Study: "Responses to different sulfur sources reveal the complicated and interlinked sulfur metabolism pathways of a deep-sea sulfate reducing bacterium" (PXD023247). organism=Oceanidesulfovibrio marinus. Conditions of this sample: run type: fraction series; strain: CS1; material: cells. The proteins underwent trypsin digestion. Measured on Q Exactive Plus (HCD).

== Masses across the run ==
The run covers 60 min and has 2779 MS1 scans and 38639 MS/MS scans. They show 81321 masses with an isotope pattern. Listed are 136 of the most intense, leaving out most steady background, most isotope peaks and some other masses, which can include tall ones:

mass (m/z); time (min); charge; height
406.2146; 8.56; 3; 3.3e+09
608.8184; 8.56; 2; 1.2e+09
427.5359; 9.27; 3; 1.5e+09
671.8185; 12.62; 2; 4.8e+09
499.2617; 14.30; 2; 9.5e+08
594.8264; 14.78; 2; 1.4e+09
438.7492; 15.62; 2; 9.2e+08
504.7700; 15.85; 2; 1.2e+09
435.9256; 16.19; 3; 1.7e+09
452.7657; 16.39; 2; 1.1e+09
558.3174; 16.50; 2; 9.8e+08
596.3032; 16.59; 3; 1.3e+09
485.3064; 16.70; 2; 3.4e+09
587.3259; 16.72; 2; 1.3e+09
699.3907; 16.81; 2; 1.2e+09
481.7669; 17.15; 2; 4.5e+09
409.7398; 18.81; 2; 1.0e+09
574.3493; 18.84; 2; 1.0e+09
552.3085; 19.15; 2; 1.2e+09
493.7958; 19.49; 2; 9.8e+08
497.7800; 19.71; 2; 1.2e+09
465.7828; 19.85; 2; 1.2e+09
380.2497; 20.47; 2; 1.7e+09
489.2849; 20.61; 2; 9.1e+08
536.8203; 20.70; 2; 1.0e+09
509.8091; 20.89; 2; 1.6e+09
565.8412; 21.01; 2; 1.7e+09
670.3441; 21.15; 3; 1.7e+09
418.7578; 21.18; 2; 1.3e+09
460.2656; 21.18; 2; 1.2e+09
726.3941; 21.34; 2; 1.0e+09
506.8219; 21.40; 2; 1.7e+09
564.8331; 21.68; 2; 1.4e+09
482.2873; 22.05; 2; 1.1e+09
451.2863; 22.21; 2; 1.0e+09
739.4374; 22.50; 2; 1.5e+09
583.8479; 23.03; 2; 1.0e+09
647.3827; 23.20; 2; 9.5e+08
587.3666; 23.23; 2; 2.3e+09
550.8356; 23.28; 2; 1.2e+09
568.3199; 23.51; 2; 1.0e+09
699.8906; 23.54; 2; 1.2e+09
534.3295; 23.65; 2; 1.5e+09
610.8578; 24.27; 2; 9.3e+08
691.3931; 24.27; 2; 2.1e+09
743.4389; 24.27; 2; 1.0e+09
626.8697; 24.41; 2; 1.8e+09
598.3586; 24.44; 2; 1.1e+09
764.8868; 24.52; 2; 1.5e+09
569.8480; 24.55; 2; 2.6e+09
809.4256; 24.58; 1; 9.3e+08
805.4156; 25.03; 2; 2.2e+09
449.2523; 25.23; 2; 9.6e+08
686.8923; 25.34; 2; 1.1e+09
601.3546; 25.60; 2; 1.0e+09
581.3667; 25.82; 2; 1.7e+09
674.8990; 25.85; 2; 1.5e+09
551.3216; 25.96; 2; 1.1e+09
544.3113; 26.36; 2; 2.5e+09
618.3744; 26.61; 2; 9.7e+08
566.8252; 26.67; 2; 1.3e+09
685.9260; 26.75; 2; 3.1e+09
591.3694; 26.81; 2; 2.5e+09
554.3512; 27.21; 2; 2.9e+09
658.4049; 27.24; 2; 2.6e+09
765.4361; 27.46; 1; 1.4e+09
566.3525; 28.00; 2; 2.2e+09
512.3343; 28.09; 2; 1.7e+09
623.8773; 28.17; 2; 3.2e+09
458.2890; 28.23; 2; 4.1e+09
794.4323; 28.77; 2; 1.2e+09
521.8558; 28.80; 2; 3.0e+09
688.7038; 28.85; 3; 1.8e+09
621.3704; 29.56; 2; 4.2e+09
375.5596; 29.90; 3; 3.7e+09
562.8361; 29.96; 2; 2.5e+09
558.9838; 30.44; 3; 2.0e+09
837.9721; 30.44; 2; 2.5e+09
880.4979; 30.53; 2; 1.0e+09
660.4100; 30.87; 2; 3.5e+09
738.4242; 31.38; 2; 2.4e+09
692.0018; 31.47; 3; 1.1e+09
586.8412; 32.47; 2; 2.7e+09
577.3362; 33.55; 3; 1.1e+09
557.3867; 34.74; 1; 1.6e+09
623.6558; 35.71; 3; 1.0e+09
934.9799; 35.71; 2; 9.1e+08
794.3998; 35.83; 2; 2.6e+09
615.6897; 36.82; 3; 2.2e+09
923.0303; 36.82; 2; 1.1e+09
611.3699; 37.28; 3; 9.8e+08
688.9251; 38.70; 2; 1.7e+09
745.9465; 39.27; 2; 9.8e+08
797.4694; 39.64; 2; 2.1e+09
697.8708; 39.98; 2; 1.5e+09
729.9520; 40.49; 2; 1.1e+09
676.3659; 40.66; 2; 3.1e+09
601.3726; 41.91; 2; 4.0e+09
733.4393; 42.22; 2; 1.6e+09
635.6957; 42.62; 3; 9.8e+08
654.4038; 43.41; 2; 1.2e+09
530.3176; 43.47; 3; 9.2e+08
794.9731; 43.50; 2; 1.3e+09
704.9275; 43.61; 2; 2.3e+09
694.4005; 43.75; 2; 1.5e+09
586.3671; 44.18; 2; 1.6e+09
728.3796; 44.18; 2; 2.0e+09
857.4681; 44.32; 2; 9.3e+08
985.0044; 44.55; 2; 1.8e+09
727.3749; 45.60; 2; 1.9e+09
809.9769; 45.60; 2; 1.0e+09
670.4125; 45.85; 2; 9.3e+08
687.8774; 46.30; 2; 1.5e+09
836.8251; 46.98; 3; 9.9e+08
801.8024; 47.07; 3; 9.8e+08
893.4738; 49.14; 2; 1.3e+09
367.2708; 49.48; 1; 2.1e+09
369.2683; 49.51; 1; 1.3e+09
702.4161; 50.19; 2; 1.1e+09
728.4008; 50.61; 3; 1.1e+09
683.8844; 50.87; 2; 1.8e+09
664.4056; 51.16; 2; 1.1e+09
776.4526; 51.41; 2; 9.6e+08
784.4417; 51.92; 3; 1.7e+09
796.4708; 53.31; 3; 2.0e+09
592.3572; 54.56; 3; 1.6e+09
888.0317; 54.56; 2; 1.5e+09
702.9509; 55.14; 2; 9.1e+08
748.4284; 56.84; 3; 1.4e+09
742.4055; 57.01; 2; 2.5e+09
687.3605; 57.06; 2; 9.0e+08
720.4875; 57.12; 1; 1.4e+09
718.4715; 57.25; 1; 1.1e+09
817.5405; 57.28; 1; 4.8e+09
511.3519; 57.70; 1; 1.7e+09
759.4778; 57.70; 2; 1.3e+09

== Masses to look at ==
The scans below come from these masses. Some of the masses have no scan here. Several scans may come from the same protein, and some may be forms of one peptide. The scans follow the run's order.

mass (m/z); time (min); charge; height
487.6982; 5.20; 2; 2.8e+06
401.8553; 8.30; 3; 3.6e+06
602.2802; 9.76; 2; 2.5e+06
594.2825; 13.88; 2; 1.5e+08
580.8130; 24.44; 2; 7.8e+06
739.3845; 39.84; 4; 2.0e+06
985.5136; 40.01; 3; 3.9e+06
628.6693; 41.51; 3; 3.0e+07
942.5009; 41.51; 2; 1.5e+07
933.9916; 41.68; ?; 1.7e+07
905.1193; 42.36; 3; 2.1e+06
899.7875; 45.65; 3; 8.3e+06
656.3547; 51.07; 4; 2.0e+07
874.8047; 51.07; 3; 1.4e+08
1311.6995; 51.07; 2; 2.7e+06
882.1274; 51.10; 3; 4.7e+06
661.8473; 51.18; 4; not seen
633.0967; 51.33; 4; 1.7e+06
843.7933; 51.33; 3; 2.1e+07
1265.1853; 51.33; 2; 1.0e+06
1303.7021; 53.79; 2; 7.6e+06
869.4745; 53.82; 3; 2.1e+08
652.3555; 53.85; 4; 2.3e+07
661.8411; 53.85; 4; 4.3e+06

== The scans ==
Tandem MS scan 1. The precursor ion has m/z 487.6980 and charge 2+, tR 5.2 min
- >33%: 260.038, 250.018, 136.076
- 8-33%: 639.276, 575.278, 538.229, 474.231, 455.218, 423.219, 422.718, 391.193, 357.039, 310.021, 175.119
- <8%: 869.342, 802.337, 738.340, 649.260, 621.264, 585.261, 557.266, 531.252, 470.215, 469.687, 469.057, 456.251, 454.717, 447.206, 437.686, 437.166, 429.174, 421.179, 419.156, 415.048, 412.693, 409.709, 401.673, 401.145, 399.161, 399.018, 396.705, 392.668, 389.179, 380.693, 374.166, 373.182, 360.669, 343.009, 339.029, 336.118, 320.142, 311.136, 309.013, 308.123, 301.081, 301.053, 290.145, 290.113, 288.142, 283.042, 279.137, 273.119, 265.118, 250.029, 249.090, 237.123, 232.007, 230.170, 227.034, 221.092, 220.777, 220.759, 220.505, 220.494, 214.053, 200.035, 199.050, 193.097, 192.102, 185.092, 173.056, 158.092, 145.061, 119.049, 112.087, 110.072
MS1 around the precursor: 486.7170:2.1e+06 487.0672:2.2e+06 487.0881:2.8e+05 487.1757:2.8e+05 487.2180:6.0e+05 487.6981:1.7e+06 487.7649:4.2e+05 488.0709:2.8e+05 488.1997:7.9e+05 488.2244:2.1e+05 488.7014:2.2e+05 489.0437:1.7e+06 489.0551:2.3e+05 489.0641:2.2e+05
Best match: DGYTM[Oxidation]TDR
ID confidence: very high
Protein: Tungsten ABC transporter substrate-binding protein (DQK91_04890, A0A6P1ZKL6)
Ion assignments: 136.076: imm. Y, 575.278: y5-64, 639.276: y5, 175.119: y1, 391.193: y3, 538.229: y4, 474.231: y4-64, 173.056: b2, 145.061: a2, 320.142: y5(2+), 392.668: y6-18(2+), 311.136: y5-18(2+), 421.179: y7-18(2+), 738.340: y6-64, 336.118: b3, 158.092: y1-17, 290.145: y2, 373.182: y3-18, 419.156: b4-18, 802.337: y6, 288.142: y5-64(2+), 621.264: y5-18, 112.087: imm. R-17, 401.673: y6(2+), 437.166: b4, 308.123: a3, 374.166: y3-17, 273.119: y2-17

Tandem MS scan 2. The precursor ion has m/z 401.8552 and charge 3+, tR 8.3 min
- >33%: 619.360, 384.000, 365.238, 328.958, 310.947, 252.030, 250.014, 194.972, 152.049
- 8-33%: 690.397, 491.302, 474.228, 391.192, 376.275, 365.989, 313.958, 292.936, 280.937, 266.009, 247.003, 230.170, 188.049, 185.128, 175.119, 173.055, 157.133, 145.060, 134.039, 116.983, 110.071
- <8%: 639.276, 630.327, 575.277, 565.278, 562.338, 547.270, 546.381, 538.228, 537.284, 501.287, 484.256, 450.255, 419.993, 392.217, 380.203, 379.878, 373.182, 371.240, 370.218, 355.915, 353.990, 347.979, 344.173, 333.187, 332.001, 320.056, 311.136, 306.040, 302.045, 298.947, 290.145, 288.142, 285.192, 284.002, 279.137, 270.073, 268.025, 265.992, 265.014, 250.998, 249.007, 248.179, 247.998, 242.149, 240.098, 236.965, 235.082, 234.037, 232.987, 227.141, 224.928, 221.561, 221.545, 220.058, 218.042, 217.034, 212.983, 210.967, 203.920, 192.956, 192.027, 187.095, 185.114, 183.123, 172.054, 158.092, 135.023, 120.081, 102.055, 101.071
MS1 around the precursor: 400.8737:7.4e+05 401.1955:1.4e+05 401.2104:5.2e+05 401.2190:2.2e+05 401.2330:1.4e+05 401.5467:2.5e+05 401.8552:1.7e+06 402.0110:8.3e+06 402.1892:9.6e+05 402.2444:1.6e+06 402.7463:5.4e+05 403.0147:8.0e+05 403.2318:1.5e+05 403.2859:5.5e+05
Against scan 1, this peptide measures about 229.16 Da heavier. Recurring here: scan 1's y1, y2, y3, y4 and y5. Moved by the same mass: that scan's b3 to 565.278.
Best match: [TMT6plex]-DGYTM[Oxidation]TDR
ID confidence: high
Protein: Tungsten ABC transporter substrate-binding protein (DQK91_04890, A0A6P1ZKL6)
Ion assignments: 175.119: y1, 391.192: y3, 230.170: cleaved tag, 474.228: y4-64, 565.278: b3, 538.228: y4, 575.277: y5-64, 311.136: y5-18(2+), 158.092: y1-17, 373.182: y3-18, 290.145: y2, 639.276: y5, 537.284: a3, 547.270: b3-18, 187.095: y3-18(2+)

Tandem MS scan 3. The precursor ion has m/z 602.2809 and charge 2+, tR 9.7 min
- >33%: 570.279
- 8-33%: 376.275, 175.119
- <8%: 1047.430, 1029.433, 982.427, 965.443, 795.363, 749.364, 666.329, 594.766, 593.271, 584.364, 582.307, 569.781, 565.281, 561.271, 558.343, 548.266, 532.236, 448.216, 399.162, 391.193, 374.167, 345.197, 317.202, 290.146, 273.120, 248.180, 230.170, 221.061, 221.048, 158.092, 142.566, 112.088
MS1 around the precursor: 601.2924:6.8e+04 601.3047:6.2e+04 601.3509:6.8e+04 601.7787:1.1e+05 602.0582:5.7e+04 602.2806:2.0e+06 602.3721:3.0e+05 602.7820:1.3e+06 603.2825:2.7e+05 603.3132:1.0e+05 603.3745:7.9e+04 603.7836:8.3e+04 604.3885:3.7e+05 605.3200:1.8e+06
Same neutral mass as scan 2, at another charge. Shared peaks include scan 2's b3, y1, y2 and y3.
Best match: [TMT6plex]-DGYTM[Oxidation]TDR
ID confidence: very high
Protein: Tungsten ABC transporter substrate-binding protein (DQK91_04890, A0A6P1ZKL6)
Ion assignments: 570.279: parent-64(2+), 175.119: y1, 230.170: cleaved tag, 965.443: b7-64, 345.197: b1, 593.271: parent-18(2+), 795.363: y7-64, 158.092: y1-17, 666.329: b4, 317.202: a1, 565.281: b3, 273.120: y2-17, 112.088: imm. R-17, 749.364: b5-64, 374.167: y3-17, 1029.433: b7, 391.193: y3, 290.146: y2

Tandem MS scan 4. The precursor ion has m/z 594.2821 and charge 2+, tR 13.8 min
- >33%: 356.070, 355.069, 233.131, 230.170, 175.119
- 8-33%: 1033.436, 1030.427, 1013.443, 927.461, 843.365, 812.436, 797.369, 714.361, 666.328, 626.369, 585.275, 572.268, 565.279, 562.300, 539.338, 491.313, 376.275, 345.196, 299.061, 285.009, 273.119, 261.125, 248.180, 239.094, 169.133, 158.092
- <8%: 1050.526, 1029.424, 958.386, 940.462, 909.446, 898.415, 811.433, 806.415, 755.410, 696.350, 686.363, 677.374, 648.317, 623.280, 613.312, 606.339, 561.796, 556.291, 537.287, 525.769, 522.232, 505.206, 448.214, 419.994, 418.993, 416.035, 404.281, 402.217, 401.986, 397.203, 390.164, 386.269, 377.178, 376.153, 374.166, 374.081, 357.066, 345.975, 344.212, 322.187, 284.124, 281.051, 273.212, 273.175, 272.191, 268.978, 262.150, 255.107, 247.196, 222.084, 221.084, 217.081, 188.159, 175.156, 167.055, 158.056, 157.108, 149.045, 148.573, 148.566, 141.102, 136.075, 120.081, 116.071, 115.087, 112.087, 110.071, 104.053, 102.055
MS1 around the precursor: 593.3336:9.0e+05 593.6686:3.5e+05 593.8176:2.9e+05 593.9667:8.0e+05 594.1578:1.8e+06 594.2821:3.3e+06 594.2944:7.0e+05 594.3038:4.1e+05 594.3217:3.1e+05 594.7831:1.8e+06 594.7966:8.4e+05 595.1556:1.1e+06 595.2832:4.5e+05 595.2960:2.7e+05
Compared with scan 2, the neutral mass is about 15.99 Da lighter. Shared peaks include that scan's b3 and y1. Shifted by that mass: that scan's y4 to 522.232, y5 to 623.280.
Best match: [TMT6plex]-DGYTMTDR
ID confidence: very high
Protein: Tungsten ABC transporter substrate-binding protein (DQK91_04890, A0A6P1ZKL6)
Ion assignments: 175.119: y1, 230.170: cleaved tag, 1013.443: b7, 843.365: y7, 666.328: b4, 345.196: b1, 585.275: parent-18(2+), 158.092: y1-17, 797.369: b5, 273.119: y2-17, 565.279: b3, 104.053: imm. M, 374.166: y3-17, 112.087: imm. R-17, 898.415: b6, 402.217: b2, 648.317: b4-18, 537.287: a3, 136.075: imm. Y, 157.108: y1-18, 623.280: y5, 505.206: y4-17, 522.232: y4

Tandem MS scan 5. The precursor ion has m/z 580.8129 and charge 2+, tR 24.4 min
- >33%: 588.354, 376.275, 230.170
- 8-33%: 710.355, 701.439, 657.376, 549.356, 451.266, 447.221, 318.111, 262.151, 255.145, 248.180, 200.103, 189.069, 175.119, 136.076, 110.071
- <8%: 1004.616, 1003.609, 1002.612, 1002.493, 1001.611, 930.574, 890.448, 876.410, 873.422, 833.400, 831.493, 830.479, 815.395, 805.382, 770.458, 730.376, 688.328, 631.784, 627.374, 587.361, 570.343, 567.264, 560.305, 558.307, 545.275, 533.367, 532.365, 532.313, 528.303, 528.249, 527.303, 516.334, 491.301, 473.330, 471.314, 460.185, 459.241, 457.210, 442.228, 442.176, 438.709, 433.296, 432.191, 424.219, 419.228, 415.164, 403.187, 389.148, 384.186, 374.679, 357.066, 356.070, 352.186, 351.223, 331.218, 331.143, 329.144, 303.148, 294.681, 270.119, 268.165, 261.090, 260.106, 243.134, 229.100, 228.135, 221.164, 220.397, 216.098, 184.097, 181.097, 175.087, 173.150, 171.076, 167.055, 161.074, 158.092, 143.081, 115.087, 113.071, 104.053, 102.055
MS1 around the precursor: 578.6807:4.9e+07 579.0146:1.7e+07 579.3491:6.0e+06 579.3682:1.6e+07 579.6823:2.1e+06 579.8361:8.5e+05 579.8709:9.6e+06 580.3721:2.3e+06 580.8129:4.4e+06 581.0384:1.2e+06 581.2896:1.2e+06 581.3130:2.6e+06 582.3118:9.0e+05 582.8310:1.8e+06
Best match: AAGMELPDK[TMT6plex]
ID confidence: very high
Protein: Tungsten ABC transporter substrate-binding protein (DQK91_04890, A0A6P1ZKL6)
Ion assignments: 588.354: y3, 376.275: y1, 230.170: cleaved tag, 200.103: b3, 701.439: y4, 318.111: internal-GME, 830.479: y5, 460.185: b5, 104.053: imm. M, 102.055: imm. E, 491.301: y2, 389.148: internal-AGME, 143.081: b2, 115.087: a2, 331.143: b4, 303.148: a4, 570.343: y3-18, 432.191: a5, 351.223: y4(2+), 442.176: b5-18, 260.106: internal-AGM

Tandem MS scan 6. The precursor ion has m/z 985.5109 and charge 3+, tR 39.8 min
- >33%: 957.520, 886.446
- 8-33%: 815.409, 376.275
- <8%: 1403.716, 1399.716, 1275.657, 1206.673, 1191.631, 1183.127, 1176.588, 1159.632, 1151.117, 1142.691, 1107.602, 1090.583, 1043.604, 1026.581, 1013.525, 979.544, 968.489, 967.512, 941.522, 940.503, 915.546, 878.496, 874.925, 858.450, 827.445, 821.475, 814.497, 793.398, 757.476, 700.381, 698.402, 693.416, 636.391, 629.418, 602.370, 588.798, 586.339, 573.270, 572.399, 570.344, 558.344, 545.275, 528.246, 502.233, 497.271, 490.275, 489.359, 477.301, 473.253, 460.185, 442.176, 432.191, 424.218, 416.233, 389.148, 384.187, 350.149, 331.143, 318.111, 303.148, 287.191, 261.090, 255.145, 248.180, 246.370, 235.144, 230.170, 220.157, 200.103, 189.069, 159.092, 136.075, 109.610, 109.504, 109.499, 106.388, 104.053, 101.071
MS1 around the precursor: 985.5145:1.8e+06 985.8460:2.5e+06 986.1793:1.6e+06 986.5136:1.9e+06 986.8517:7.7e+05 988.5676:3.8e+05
Relative to scan 5, this peptide measures about 1793.90 Da heavier. The peaks in common include that scan's b3, b4, b5 and y1.
Best match: AAGMELPDK[TMT6plex]QEWYVQTGQGM[Oxidation]LK[TMT6plex]
ID confidence: very high
Protein: Tungsten ABC transporter substrate-binding protein (DQK91_04890, A0A6P1ZKL6)
Ion assignments: 376.275: y1, 693.416: y4, 878.496: y6, 979.544: y7, 230.170: cleaved tag, 814.497: y6-64, 1191.631: y16(2+), 1107.602: y8, 629.418: y4-64, 489.359: y2, 200.103: b3, 573.270: b6, 915.546: y7-64, 460.185: b5, 827.445: internal-PDK[TMT6plex]QE, 1159.632: y16-64(2+), 1043.604: y8-64, 1013.525: internal-PDK[TMT6plex]QEW, 1206.673: y9, 318.111: internal-GME, 821.475: y5, 490.275: y7(2+), 874.925: b13(2+), 698.402: internal-PDK[TMT6plex]Q, 159.092: imm. W, 389.148: internal-AGME, 1090.583: y8-17, 636.391: y3, 303.148: a4, 545.275: a6, 1399.716: b11, 136.075: imm. Y, 331.143: b4, 570.344: internal-PDK[TMT6plex], 757.476: y5-64, 793.398: b12(2+), 442.176: b5-18, 101.071: imm. Q, 104.053: imm. M, 572.399: y3-64, 432.191: a5

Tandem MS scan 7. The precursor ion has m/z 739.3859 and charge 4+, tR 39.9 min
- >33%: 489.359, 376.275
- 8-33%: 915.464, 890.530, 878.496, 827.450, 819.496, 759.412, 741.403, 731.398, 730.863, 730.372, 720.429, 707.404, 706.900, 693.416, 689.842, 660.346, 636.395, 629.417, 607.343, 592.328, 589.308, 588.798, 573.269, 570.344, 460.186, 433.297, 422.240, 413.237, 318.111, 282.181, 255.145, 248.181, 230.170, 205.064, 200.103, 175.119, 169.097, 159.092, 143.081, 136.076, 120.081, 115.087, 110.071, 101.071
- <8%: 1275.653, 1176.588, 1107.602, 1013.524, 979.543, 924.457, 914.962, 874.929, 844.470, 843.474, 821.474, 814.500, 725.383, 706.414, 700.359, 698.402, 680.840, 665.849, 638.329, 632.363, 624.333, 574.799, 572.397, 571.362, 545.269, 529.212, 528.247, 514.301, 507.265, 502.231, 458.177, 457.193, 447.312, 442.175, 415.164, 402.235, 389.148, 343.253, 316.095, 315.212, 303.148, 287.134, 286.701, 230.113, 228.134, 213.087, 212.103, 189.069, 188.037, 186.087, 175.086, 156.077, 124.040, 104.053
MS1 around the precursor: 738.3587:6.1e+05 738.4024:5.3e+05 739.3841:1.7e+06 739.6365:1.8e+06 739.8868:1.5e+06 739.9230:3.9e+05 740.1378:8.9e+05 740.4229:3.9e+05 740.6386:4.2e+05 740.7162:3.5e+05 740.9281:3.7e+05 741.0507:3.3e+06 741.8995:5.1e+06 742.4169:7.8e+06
The same neutral mass as scan 6, at another charge and at about the same time. Shared peaks include scan 6's y1, y2, y3, y4, y5, y6, y7 and y8.
Best match: AAGMELPDK[TMT6plex]QEWYVQTGQGM[Oxidation]LK[TMT6plex]
ID confidence: very high
Protein: Tungsten ABC transporter substrate-binding protein (DQK91_04890, A0A6P1ZKL6)
Ion assignments: 376.275: y1, 489.359: y2, 693.416: y4, 200.103: b3, 629.417: y4-64, 230.170: cleaved tag, 136.076: imm. Y, 159.092: imm. W, 915.464: b14-18(2+), 101.071: imm. Q, 143.081: b2, 827.450: internal-PDK[TMT6plex]QE, 878.496: y6, 318.111: internal-GME, 115.087: a2, 460.186: b5, 570.344: internal-PDK[TMT6plex], 573.269: b6, 636.395: y3, 979.543: y7, 104.053: imm. M, 1013.524: internal-PDK[TMT6plex]QEW, 700.359: b11(2+), 814.500: y6-64, 287.134: internal-QTG, 572.397: y3-64, 874.929: b13(2+), 698.402: internal-PDK[TMT6plex]Q, 389.148: internal-AGME, 1107.602: y8, 442.175: b5-18, 821.474: y5, 924.457: b14(2+)

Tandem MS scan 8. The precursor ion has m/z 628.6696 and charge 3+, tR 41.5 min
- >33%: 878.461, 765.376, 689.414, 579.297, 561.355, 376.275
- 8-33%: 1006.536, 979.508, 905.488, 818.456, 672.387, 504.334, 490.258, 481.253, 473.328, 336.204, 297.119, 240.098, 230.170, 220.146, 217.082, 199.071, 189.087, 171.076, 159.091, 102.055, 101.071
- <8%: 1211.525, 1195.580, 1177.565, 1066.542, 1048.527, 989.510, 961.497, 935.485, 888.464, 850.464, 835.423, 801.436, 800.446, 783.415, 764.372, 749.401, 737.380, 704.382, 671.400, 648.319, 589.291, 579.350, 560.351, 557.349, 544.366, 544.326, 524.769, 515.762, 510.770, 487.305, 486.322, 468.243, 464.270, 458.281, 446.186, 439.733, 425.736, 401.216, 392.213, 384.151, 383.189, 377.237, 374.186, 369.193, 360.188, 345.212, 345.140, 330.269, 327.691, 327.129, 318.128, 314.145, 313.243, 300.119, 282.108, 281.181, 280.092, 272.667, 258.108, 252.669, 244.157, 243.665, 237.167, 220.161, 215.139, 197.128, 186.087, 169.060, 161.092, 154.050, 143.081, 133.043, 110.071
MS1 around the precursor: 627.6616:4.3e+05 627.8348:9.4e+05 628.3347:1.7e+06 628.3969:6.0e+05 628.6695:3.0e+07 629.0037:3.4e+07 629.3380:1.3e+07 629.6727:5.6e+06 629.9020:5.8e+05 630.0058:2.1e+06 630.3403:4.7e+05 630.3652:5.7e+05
Best match: [TMT6plex]-FSDWITSEQGQK[TMT6plex]
ID confidence: very high
Protein: Tungsten ABC transporter substrate-binding protein (DQK91_04890, A0A6P1ZKL6)
Ion assignments: 561.355: y3, 765.376: b4, 376.275: y1, 579.297: b3, 878.461: b5, 689.414: y4, 504.334: y2, 672.387: y4-17, 230.170: cleaved tag, 217.082: internal-SE, 189.087: internal-TS, 159.091: imm. W, 171.076: internal-TS-18, 102.055: imm. E, 905.488: y6, 979.508: b6, 240.098: internal-EQ-18, 101.071: imm. Q, 818.456: y5, 1006.536: y7, 199.071: internal-SE-18, 300.119: internal-TSE-18, 186.087: internal-QG, 487.305: y2-17, 850.464: a5, 544.326: y3-17, 1048.527: b7-18, 737.380: a4, 1195.580: b8, 961.497: b6-18, 244.157: y2-17(2+), 258.108: internal-EQ, 197.128: internal-IT-18, 888.464: y6-17, 671.400: y4-18, 318.128: internal-TSE, 345.140: internal-SEQ, 800.446: y5-18, 161.092: internal-TS-28, 377.237: b1, 989.510: y7-17, 215.139: internal-IT, 327.129: internal-SEQ-18, 464.270: b2, 1066.542: b7, 801.436: y5-17, 486.322: y2-18, 446.186: internal-TSEQ, 345.212: y4(2+), 272.667: y3-17(2+), 314.145: internal-QGQ, 252.669: y2(2+), 1177.565: b8-18, 281.181: y3(2+), 401.216: y5-17(2+)

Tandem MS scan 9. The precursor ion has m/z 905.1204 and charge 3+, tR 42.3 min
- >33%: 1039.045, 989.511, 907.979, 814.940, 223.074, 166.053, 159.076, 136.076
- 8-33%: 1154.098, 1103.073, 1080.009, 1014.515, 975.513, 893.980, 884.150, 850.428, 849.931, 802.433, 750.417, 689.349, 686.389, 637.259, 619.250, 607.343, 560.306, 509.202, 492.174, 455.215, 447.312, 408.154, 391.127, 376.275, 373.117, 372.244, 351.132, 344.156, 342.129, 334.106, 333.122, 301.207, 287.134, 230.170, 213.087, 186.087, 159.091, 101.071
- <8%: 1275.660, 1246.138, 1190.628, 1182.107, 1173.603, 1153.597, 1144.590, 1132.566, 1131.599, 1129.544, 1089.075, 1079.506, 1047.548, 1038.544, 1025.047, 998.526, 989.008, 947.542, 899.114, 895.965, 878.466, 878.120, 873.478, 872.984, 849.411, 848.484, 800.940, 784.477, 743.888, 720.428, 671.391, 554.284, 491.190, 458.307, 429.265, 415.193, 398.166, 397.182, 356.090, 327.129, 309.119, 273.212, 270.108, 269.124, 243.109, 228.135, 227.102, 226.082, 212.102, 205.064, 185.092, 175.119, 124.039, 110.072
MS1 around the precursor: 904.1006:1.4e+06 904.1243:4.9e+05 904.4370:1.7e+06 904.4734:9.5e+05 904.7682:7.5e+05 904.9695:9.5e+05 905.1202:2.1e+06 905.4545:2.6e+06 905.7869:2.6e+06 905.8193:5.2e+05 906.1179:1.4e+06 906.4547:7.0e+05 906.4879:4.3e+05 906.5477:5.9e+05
Best match: [TMT6plex]-AAGMELPDK[TMT6plex]QEWYVQTGQGM[Oxidation]
ID confidence: very high
Protein: Tungsten ABC transporter substrate-binding protein (DQK91_04890, A0A6P1ZKL6)
Ion assignments: 223.074: y2, 989.511: b13(2+), 1039.045: b14(2+), 814.940: b11(2+), 159.076: y2-64, 166.053: y1, 907.979: b12(2+), 136.076: imm. Y, 509.202: y5, 1103.073: b15(2+), 230.170: cleaved tag, 689.349: b5, 802.433: b6, 455.215: internal-ELPD, 408.154: y4, 334.106: y3-17, 287.134: y3-64, 1014.515: b8, 186.087: internal-GQ, 101.071: imm. Q, 333.122: y3-18, 391.127: y4-17, 301.207: b1, 750.417: b10(2+), 1154.098: b16(2+) iso1, 351.132: y3, 492.174: y5-17, 213.087: internal-PD, 637.259: y6, 344.156: y4-64, 560.306: b4, 372.244: b2, 159.091: imm. W, 686.389: b9(2+), 619.250: y6-18, 1246.138: b18(2+), 1153.597: b16(2+), 243.109: internal-GQG, 415.193: internal-QTGQ, 491.190: y5-18, 228.135: internal-VQ, 205.064: y2-18, 429.265: b3, 1182.107: b17(2+), 1144.590: b16-18(2+), 273.212: a1, 899.114: parent-18(3+), 1173.603: b17-17(2+), 185.092: internal-PD-28

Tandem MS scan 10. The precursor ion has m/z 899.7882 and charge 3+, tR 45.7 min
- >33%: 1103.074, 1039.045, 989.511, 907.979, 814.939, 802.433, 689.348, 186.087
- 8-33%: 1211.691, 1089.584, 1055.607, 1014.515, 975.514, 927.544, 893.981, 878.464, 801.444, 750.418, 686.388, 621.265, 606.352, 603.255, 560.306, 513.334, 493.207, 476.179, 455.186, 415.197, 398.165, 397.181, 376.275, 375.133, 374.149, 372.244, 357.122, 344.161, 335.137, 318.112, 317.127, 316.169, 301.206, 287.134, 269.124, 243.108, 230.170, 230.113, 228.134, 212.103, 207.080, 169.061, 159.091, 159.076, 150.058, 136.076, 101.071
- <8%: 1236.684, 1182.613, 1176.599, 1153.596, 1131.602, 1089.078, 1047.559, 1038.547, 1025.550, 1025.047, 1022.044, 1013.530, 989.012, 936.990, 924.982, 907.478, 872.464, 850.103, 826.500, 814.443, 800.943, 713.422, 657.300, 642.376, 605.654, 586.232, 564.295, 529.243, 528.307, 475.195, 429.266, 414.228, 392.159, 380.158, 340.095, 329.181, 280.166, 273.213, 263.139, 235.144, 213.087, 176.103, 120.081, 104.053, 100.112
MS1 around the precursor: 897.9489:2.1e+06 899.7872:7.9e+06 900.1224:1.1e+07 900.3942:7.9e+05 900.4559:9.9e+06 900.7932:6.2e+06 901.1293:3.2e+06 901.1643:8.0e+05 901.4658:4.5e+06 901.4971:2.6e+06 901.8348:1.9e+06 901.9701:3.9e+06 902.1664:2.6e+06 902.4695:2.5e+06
Against scan 9, the neutral mass is about 16.00 Da lighter. Shared peaks include that scan's b9(2+), b10(2+), b11(2+), b12(2+), b13(2+), b14(2+), b15(2+) and b16(2+). Shifted by that mass: scan 9's y1 to 150.058, y2 to 207.080, y3 to 335.137, y4 to 392.159, y5 to 493.207.
Best match: [TMT6plex]-AAGMELPDK[TMT6plex]QEWYVQTGQGM
ID confidence: very high
Protein: Tungsten ABC transporter substrate-binding protein (DQK91_04890, A0A6P1ZKL6)
Ion assignments: 989.511: b13(2+), 1039.045: b14(2+), 814.939: b11(2+), 907.979: b12(2+), 186.087: internal-GQ, 1103.074: b15(2+), 689.348: b5, 802.433: b6, 287.134: internal-QTG, 230.170: cleaved tag, 493.207: y5, 150.058: y1, 101.071: imm. Q, 136.076: imm. Y, 750.418: b10(2+), 317.127: y3-18, 1014.515: b8, 159.076: internal-TG, 686.388: b9(2+), 375.133: y4-17, 621.265: y6, 301.206: b1, 603.255: y6-18, 415.197: internal-QTGQ, 335.137: y3, 159.091: imm. W, 230.113: internal-QT, 228.134: internal-VQ, 207.080: y2, 318.112: y3-17, 801.444: internal-K[TMT6plex]QEW, 560.306: b4, 372.244: b2, 212.103: internal-QT-18, 243.108: internal-GQG, 269.124: internal-QTG-18, 476.179: y5-17, 374.149: y4-18, 1153.596: b16(2+), 213.087: internal-PD, 475.195: y5-18, 392.159: y4, 329.181: internal-VQT, 429.266: b3, 104.053: imm. M, 235.144: internal-YV-28, 1013.530: internal-PDK[TMT6plex]QEW, 273.213: a1, 263.139: internal-YV

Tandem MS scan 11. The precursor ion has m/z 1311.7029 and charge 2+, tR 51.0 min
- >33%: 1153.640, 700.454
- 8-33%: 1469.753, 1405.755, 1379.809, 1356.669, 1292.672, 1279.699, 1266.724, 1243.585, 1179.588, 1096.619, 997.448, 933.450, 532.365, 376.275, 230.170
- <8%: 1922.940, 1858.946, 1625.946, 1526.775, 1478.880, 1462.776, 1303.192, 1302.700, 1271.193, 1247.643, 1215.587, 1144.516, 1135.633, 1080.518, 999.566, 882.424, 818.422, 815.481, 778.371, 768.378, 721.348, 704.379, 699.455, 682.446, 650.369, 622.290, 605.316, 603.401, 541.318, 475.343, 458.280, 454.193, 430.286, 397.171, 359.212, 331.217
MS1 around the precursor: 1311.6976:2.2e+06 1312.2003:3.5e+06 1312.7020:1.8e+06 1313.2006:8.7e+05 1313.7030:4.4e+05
Best match: [TMT6plex]-EVM[Oxidation]YNDFVIIGPPSDPAGVK[TMT6plex]
ID confidence: very high
Protein: Tungsten ABC transporter substrate-binding protein (DQK91_04890, A0A6P1ZKL6)
Ion assignments: 700.454: y5, 1153.640: y10, 376.275: y1, 1096.619: y9, 1279.699: parent-64(2+), 1243.585: b8, 1469.753: b10, 1356.669: b9, 1266.724: y11, 532.365: y3, 1292.672: b9-64, 997.448: b6, 1179.588: b8-64, 1405.755: b10-64, 933.450: b6-64, 230.170: cleaved tag, 1379.809: y12, 359.212: b1, 458.280: b2, 1144.516: b7, 1526.775: b11, 430.286: a2, 1080.518: b7-64, 1462.776: b11-64, 475.343: y2, 999.566: y8, 605.316: b3, 1922.940: b15, 1625.946: y14, 1858.946: b15-64, 541.318: b3-64, 815.481: y6, 768.378: b4, 882.424: b5, 397.171: internal-PPSD, 1303.192: parent-17(2+), 1478.880: y13, 818.422: b5-64, 603.401: y4, 331.217: a1, 704.379: b4-64, 1215.587: a8, 1302.700: parent-18(2+), 1135.633: y10-18

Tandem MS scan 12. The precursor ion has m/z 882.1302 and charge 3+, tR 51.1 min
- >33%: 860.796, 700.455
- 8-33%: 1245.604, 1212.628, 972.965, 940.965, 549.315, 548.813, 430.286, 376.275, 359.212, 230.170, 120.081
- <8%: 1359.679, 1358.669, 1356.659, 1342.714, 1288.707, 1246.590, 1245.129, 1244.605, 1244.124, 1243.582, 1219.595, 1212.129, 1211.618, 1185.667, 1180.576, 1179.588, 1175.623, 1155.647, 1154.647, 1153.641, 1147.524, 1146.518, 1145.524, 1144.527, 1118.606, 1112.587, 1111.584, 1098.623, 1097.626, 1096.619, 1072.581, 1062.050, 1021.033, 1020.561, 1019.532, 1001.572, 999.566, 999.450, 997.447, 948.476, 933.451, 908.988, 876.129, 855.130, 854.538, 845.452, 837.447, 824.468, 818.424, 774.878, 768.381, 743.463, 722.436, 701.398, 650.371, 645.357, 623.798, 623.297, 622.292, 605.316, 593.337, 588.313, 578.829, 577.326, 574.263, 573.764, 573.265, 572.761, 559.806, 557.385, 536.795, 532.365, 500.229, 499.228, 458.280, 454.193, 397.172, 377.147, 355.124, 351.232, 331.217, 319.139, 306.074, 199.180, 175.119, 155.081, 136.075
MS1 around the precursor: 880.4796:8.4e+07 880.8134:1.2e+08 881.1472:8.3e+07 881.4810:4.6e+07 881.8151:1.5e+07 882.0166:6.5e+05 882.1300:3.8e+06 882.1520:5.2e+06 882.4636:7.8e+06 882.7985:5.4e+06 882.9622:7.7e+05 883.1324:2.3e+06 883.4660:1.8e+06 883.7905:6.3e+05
Relative to scan 11, this peptide measures about 21.98 Da heavier. Shared peaks include scan 11's b4, b6, b7, b8, b9, y1, y3 and y5. Moved by the same mass: scan 11's y9 to 1118.606, y10 to 1175.623, y11 to 1288.707.
Best match: [TMT6plex]-EVM[Oxidation]YNDFVIIGPPSDPAGVK[TMT6plex] with a sodium ion in place of a proton (+21.982 Da); the site is not settled
ID confidence: high
Protein: Tungsten ABC transporter substrate-binding protein (DQK91_04890, A0A6P1ZKL6)
Ion assignments: 860.796: parent-64(3+), 700.455: y5, 120.081: imm. F, 376.275: y1, 230.170: cleaved tag, 430.286: a2, 359.212: b1, 458.280: b2, 824.468: y14(2+), 997.447: b6, 933.451: b6-64, 559.806: y9(2+), 1175.623: y10, 532.365: y3, 331.217: a1, 588.313: y10(2+), 1118.606: y9, 818.424: b5-64, 876.129: parent-18(3+), 577.326: a3, 605.316: b3, 1146.518: b7 iso2, 1243.582: b8, 1145.524: b7 iso1, 1288.707: y11, 136.075: imm. Y, 1144.527: b7, 1179.588: b8-64, 701.398: y12(2+), 768.381: b4, 377.147: internal-NDF, 1356.659: b9

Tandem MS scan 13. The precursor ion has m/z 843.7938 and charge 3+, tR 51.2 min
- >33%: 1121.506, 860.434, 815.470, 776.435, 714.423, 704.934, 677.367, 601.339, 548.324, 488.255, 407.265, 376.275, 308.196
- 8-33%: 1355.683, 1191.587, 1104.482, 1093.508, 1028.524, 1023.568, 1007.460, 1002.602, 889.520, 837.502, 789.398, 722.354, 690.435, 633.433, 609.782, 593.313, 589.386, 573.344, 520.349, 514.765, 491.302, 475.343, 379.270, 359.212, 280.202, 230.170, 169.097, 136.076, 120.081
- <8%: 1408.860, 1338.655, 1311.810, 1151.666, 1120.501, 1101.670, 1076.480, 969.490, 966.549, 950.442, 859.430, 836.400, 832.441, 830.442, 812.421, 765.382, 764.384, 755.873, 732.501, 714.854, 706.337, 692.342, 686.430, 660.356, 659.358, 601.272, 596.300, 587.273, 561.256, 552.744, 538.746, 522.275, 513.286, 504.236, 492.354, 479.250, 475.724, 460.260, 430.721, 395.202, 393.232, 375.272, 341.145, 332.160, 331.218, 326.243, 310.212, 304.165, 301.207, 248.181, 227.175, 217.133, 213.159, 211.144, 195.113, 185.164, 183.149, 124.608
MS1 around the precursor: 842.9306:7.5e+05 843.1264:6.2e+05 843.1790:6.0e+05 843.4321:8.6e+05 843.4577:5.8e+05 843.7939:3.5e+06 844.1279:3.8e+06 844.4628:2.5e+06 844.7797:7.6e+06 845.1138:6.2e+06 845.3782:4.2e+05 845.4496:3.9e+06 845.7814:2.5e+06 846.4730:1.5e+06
Best match: [TMT6plex]-YEAENNGNPPLVILVEGDK[TMT6plex]
ID confidence: very high
Protein: Tungsten ABC transporter substrate-binding protein (DQK91_04890, A0A6P1ZKL6)
Ion assignments: 1121.506: b8, 376.275: y1, 548.324: y3, 407.265: internal-PPLV, 704.934: y11(2+), 677.367: y4, 308.196: internal-PPL, 776.435: y5, 230.170: cleaved tag, 889.520: y6, 520.349: internal-PPLVI, 136.076: imm. Y, 1002.602: y7, 491.302: y2, 1104.482: b8-17, 722.354: b4, 633.433: internal-PPLVIL, 1007.460: b7, 1093.508: a8, 593.313: b3, 522.275: b2, 1311.810: y10, 836.400: b5, 1101.670: y8, 950.442: b6, 1408.860: y11, 659.358: y4-18, 310.212: internal-PLV, 393.232: b1, 326.243: internal-LVI

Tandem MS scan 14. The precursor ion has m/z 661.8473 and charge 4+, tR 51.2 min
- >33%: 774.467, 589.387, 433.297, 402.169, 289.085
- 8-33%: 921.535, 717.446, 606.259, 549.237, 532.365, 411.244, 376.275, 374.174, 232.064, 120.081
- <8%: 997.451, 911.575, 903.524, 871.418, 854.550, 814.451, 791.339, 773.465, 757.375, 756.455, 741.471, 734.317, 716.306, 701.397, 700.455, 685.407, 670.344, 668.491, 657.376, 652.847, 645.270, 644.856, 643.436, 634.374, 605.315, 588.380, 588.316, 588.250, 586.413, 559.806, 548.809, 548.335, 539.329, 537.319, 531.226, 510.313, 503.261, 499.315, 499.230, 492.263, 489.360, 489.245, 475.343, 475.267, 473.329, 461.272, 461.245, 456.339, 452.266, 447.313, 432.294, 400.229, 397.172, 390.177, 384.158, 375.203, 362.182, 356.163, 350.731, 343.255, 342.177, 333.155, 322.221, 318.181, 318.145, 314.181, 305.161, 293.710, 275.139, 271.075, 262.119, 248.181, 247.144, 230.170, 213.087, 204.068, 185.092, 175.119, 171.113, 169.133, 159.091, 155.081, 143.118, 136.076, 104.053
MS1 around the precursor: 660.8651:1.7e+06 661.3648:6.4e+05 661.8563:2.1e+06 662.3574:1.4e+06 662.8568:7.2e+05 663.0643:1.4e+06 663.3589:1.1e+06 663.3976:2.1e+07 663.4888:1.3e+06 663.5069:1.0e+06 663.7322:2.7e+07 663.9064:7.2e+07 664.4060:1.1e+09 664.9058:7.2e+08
Best match: [TMT6plex]-EVM[Oxidation]YNDFVIIGPPSDPAGVK[TMT6plex] with a sodium ion in place of a proton (+21.982 Da) (unlocalised)
ID confidence: low
Protein: Tungsten ABC transporter substrate-binding protein (DQK91_04890, A0A6P1ZKL6), if the peptide is right
Ion assignments: 376.275: y1, 532.365: y3, 120.081: imm. F, 230.170: cleaved tag, 136.076: imm. Y, 700.455: y5, 588.316: y10(2+), 644.856: y11(2+), 559.806: y9(2+), 997.451: b6, 350.731: y5(2+), 701.397: y12(2+), 475.343: y2, 104.053: imm. M, 605.315: b3

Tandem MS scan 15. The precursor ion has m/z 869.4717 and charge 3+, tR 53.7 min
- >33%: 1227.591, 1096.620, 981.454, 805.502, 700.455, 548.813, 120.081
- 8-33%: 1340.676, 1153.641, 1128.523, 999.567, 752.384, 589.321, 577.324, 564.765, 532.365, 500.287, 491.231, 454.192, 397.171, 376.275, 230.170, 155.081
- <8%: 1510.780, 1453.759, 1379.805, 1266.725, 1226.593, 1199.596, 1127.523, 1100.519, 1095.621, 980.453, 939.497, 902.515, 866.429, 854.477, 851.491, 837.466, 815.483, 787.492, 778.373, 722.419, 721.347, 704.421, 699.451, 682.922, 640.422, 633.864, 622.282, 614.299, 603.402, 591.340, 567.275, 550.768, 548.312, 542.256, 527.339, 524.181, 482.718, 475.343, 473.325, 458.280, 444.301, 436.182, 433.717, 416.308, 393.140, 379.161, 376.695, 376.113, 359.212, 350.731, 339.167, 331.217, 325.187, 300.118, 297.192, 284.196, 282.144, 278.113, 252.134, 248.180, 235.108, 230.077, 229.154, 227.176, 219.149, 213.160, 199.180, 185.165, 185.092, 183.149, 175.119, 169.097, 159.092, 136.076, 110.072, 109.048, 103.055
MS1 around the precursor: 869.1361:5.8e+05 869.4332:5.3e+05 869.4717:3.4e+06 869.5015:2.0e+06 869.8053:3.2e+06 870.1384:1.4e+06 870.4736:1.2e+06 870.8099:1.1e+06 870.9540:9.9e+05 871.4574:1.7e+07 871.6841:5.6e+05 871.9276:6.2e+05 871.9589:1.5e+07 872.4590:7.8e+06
Against scan 11, this peptide measures about 16.00 Da lighter. Shared peaks include scan 11's y4, y5, y6, y8, y9, y10, y11 and y12. Shifted by that mass: scan 11's b3 to 589.321, b4 to 752.384, b5 to 866.429, b6 to 981.454, b7 to 1128.523.
Best match: [TMT6plex]-EVMYNDFVIIGPPSDPAGVK[TMT6plex]
ID confidence: very high
Protein: Tungsten ABC transporter substrate-binding protein (DQK91_04890, A0A6P1ZKL6)
Ion assignments: 548.813: y9(2+), 700.455: y5, 120.081: imm. F, 981.454: b6, 1227.591: b8, 1096.620: y9, 1128.523: b7, 397.171: internal-PPSD, 1153.641: y10, 376.275: y1, 589.321: b3, 1340.676: b9, 577.324: y10(2+), 999.567: y8, 752.384: b4, 532.365: y3, 155.081: internal-GP, 230.170: cleaved tag, 500.287: y8(2+), 458.280: b2, 393.140: internal-YND, 230.077: internal-ND, 350.731: y5(2+), 199.180: internal-II-28, 1266.725: y11, 866.429: b5, 136.076: imm. Y, 1510.780: b11, 300.118: internal-PSD, 1453.759: b10, 815.483: y6, 331.217: a1, 902.515: y7, 603.402: y4, 284.196: internal-IIG, 475.343: y2, 359.212: b1, 633.864: y11(2+), 282.144: internal-PPS, 227.176: internal-II, 1199.596: a8, 278.113: internal-YN, 252.134: internal-GPP, 185.165: internal-VI-28, 213.160: internal-VI, 169.097: internal-PA, 1379.805: y12, 185.092: internal-PS, 524.181: internal-MYND, 339.167: internal-GPPS, 325.187: internal-PAGV

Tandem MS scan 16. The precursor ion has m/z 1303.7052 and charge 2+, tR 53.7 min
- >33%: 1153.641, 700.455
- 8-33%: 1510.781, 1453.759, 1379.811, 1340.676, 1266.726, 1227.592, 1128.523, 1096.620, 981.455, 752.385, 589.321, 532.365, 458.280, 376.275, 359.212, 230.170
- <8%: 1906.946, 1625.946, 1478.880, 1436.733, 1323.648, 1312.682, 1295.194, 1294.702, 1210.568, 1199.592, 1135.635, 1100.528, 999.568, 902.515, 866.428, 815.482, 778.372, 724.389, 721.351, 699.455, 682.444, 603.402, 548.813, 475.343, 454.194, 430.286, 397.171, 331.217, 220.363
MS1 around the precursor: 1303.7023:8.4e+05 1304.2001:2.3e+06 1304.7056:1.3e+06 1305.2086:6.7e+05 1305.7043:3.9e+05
The same neutral mass as scan 15, at another charge and at about the same time. The peaks in common include scan 15's y5, y6, y7, y8, y9, y10, y11 and y12.
Best match: [TMT6plex]-EVMYNDFVIIGPPSDPAGVK[TMT6plex]
ID confidence: very high
Protein: Tungsten ABC transporter substrate-binding protein (DQK91_04890, A0A6P1ZKL6)
Ion assignments: 700.455: y5, 1153.641: y10, 1227.592: b8, 1340.676: b9, 981.455: b6, 1096.620: y9, 376.275: y1, 1453.759: b10, 1128.523: b7, 1266.726: y11, 589.321: b3, 532.365: y3, 458.280: b2, 359.212: b1, 1510.781: b11, 752.385: b4, 1379.811: y12, 230.170: cleaved tag, 866.428: b5, 999.568: y8, 1906.946: b15, 475.343: y2, 397.171: internal-PPSD, 1295.194: parent-17(2+), 815.482: y6, 1625.946: y14, 1478.880: y13, 1199.592: a8, 331.217: a1, 430.286: a2, 1294.702: parent-18(2+), 1100.528: a7, 603.402: y4, 1436.733: b10-17, 1323.648: b9-17, 724.389: a4, 902.515: y7, 1210.568: b8-17, 1312.682: a9, 1135.635: y10-18

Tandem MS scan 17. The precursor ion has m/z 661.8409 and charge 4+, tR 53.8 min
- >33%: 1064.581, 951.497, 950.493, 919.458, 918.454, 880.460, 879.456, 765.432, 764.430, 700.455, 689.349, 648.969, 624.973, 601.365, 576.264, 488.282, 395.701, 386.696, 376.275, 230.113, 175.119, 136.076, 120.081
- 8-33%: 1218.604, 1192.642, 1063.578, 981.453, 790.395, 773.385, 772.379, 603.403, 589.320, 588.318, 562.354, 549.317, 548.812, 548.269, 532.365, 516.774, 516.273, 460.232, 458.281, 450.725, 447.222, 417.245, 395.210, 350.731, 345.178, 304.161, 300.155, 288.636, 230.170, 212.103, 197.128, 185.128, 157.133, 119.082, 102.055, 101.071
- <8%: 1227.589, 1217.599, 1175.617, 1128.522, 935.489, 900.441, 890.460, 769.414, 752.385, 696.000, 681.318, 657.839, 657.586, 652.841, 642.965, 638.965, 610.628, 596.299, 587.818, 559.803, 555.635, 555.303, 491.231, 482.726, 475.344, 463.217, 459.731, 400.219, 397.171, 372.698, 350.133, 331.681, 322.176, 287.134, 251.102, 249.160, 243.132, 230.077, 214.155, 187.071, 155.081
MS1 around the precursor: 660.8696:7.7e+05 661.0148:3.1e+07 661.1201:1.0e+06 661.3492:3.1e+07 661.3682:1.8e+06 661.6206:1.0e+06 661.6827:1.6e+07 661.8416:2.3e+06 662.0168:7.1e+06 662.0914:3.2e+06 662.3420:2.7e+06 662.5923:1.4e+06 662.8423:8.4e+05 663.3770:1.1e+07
Relative to scan 16, this peptide measures about 37.94 Da heavier. Shared peaks include scan 16's b6, b7, b8, y1, y2, y3, y4 and y5.
Best match: [TMT6plex]-EVMYNDFVIIGPPSDPAGVK[TMT6plex] with a calcium ion in place of two protons (+37.947 Da) (unlocalised)
ID confidence: moderate
Protein: Tungsten ABC transporter substrate-binding protein (DQK91_04890, A0A6P1ZKL6), if the peptide is right
Ion assignments: 136.076: imm. Y, 700.455: y5, 376.275: y1, 120.081: imm. F, 532.365: y3, 981.453: b6, 589.320: b3, 230.170: cleaved tag, 102.055: imm. E, 458.281: b2, 603.403: y4, 350.731: y5(2+), 596.299: y10(2+), 1128.522: b7, 475.344: y2, 657.839: parent-17(4+) iso1, 652.841: y11(2+), 752.385: b4, 657.586: parent-17(4+), 1227.589: b8

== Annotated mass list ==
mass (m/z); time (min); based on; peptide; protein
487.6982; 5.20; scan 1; DGYTM[Oxidation]TDR; Tungsten ABC transporter substrate-binding protein (A0A6P1ZKL6)
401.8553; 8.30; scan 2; [TMT6plex]-DGYTM[Oxidation]TDR; Tungsten ABC transporter substrate-binding protein (A0A6P1ZKL6)
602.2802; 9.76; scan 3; [TMT6plex]-DGYTM[Oxidation]TDR; Tungsten ABC transporter substrate-binding protein (A0A6P1ZKL6)
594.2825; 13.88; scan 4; [TMT6plex]-DGYTMTDR; Tungsten ABC transporter substrate-binding protein (A0A6P1ZKL6)
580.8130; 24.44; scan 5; AAGMELPDK[TMT6plex]; Tungsten ABC transporter substrate-binding protein (A0A6P1ZKL6)
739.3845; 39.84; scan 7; AAGMELPDK[TMT6plex]QEWYVQTGQGM[Oxidation]LK[TMT6plex]; Tungsten ABC transporter substrate-binding protein (A0A6P1ZKL6)
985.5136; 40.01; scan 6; AAGMELPDK[TMT6plex]QEWYVQTGQGM[Oxidation]LK[TMT6plex]; Tungsten ABC transporter substrate-binding protein (A0A6P1ZKL6)
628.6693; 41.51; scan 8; [TMT6plex]-FSDWITSEQGQK[TMT6plex]; Tungsten ABC transporter substrate-binding protein (A0A6P1ZKL6)
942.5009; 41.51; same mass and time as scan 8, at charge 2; [TMT6plex]-FSDWITSEQGQK[TMT6plex]; Tungsten ABC transporter substrate-binding protein (A0A6P1ZKL6)
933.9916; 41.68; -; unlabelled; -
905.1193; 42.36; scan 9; [TMT6plex]-AAGMELPDK[TMT6plex]QEWYVQTGQGM[Oxidation]; Tungsten ABC transporter substrate-binding protein (A0A6P1ZKL6)
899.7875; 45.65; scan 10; [TMT6plex]-AAGMELPDK[TMT6plex]QEWYVQTGQGM; Tungsten ABC transporter substrate-binding protein (A0A6P1ZKL6)
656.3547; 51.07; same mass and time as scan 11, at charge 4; [TMT6plex]-EVM[Oxidation]YNDFVIIGPPSDPAGVK[TMT6plex]; Tungsten ABC transporter substrate-binding protein (A0A6P1ZKL6)
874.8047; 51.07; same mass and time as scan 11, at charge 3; [TMT6plex]-EVM[Oxidation]YNDFVIIGPPSDPAGVK[TMT6plex]; Tungsten ABC transporter substrate-binding protein (A0A6P1ZKL6)
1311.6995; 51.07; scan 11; [TMT6plex]-EVM[Oxidation]YNDFVIIGPPSDPAGVK[TMT6plex]; Tungsten ABC transporter substrate-binding protein (A0A6P1ZKL6)
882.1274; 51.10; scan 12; [TMT6plex]-EVM[Oxidation]YNDFVIIGPPSDPAGVK[TMT6plex] with a sodium ion in place of a proton (+21.982 Da); the site is not settled; Tungsten ABC transporter substrate-binding protein (A0A6P1ZKL6)
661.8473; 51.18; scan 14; [TMT6plex]-EVM[Oxidation]YNDFVIIGPPSDPAGVK[TMT6plex] with a sodium ion in place of a proton (+21.982 Da) (unlocalised) (only a guess); Tungsten ABC transporter substrate-binding protein (A0A6P1ZKL6), if the peptide is right
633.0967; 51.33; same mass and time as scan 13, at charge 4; [TMT6plex]-YEAENNGNPPLVILVEGDK[TMT6plex]; Tungsten ABC transporter substrate-binding protein (A0A6P1ZKL6)
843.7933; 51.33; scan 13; [TMT6plex]-YEAENNGNPPLVILVEGDK[TMT6plex]; Tungsten ABC transporter substrate-binding protein (A0A6P1ZKL6)
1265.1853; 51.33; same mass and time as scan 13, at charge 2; [TMT6plex]-YEAENNGNPPLVILVEGDK[TMT6plex]; Tungsten ABC transporter substrate-binding protein (A0A6P1ZKL6)
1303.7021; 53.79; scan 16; [TMT6plex]-EVMYNDFVIIGPPSDPAGVK[TMT6plex]; Tungsten ABC transporter substrate-binding protein (A0A6P1ZKL6)
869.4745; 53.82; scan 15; [TMT6plex]-EVMYNDFVIIGPPSDPAGVK[TMT6plex]; Tungsten ABC transporter substrate-binding protein (A0A6P1ZKL6)
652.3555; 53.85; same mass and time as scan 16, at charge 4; [TMT6plex]-EVMYNDFVIIGPPSDPAGVK[TMT6plex]; Tungsten ABC transporter substrate-binding protein (A0A6P1ZKL6)
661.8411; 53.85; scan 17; [TMT6plex]-EVMYNDFVIIGPPSDPAGVK[TMT6plex] and a calcium ion in place of two protons (+37.947 Da), position not fixed by the fragments (uncertain); Tungsten ABC transporter substrate-binding protein (A0A6P1ZKL6), if the peptide is right

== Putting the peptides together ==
- Scans 1, 2, 3, 4, 5, 6, 7, 8, 9, 10, 11, 12, 13, 15 and 16: 7 peptides of Tungsten ABC transporter substrate-binding protein (DQK91_04890, A0A6P1ZKL6). These scans cover residues 101-120, 157-178, 187-194, 200-218 and 245-256 of its 274 residues. Scans 14 and 17 may belong here too.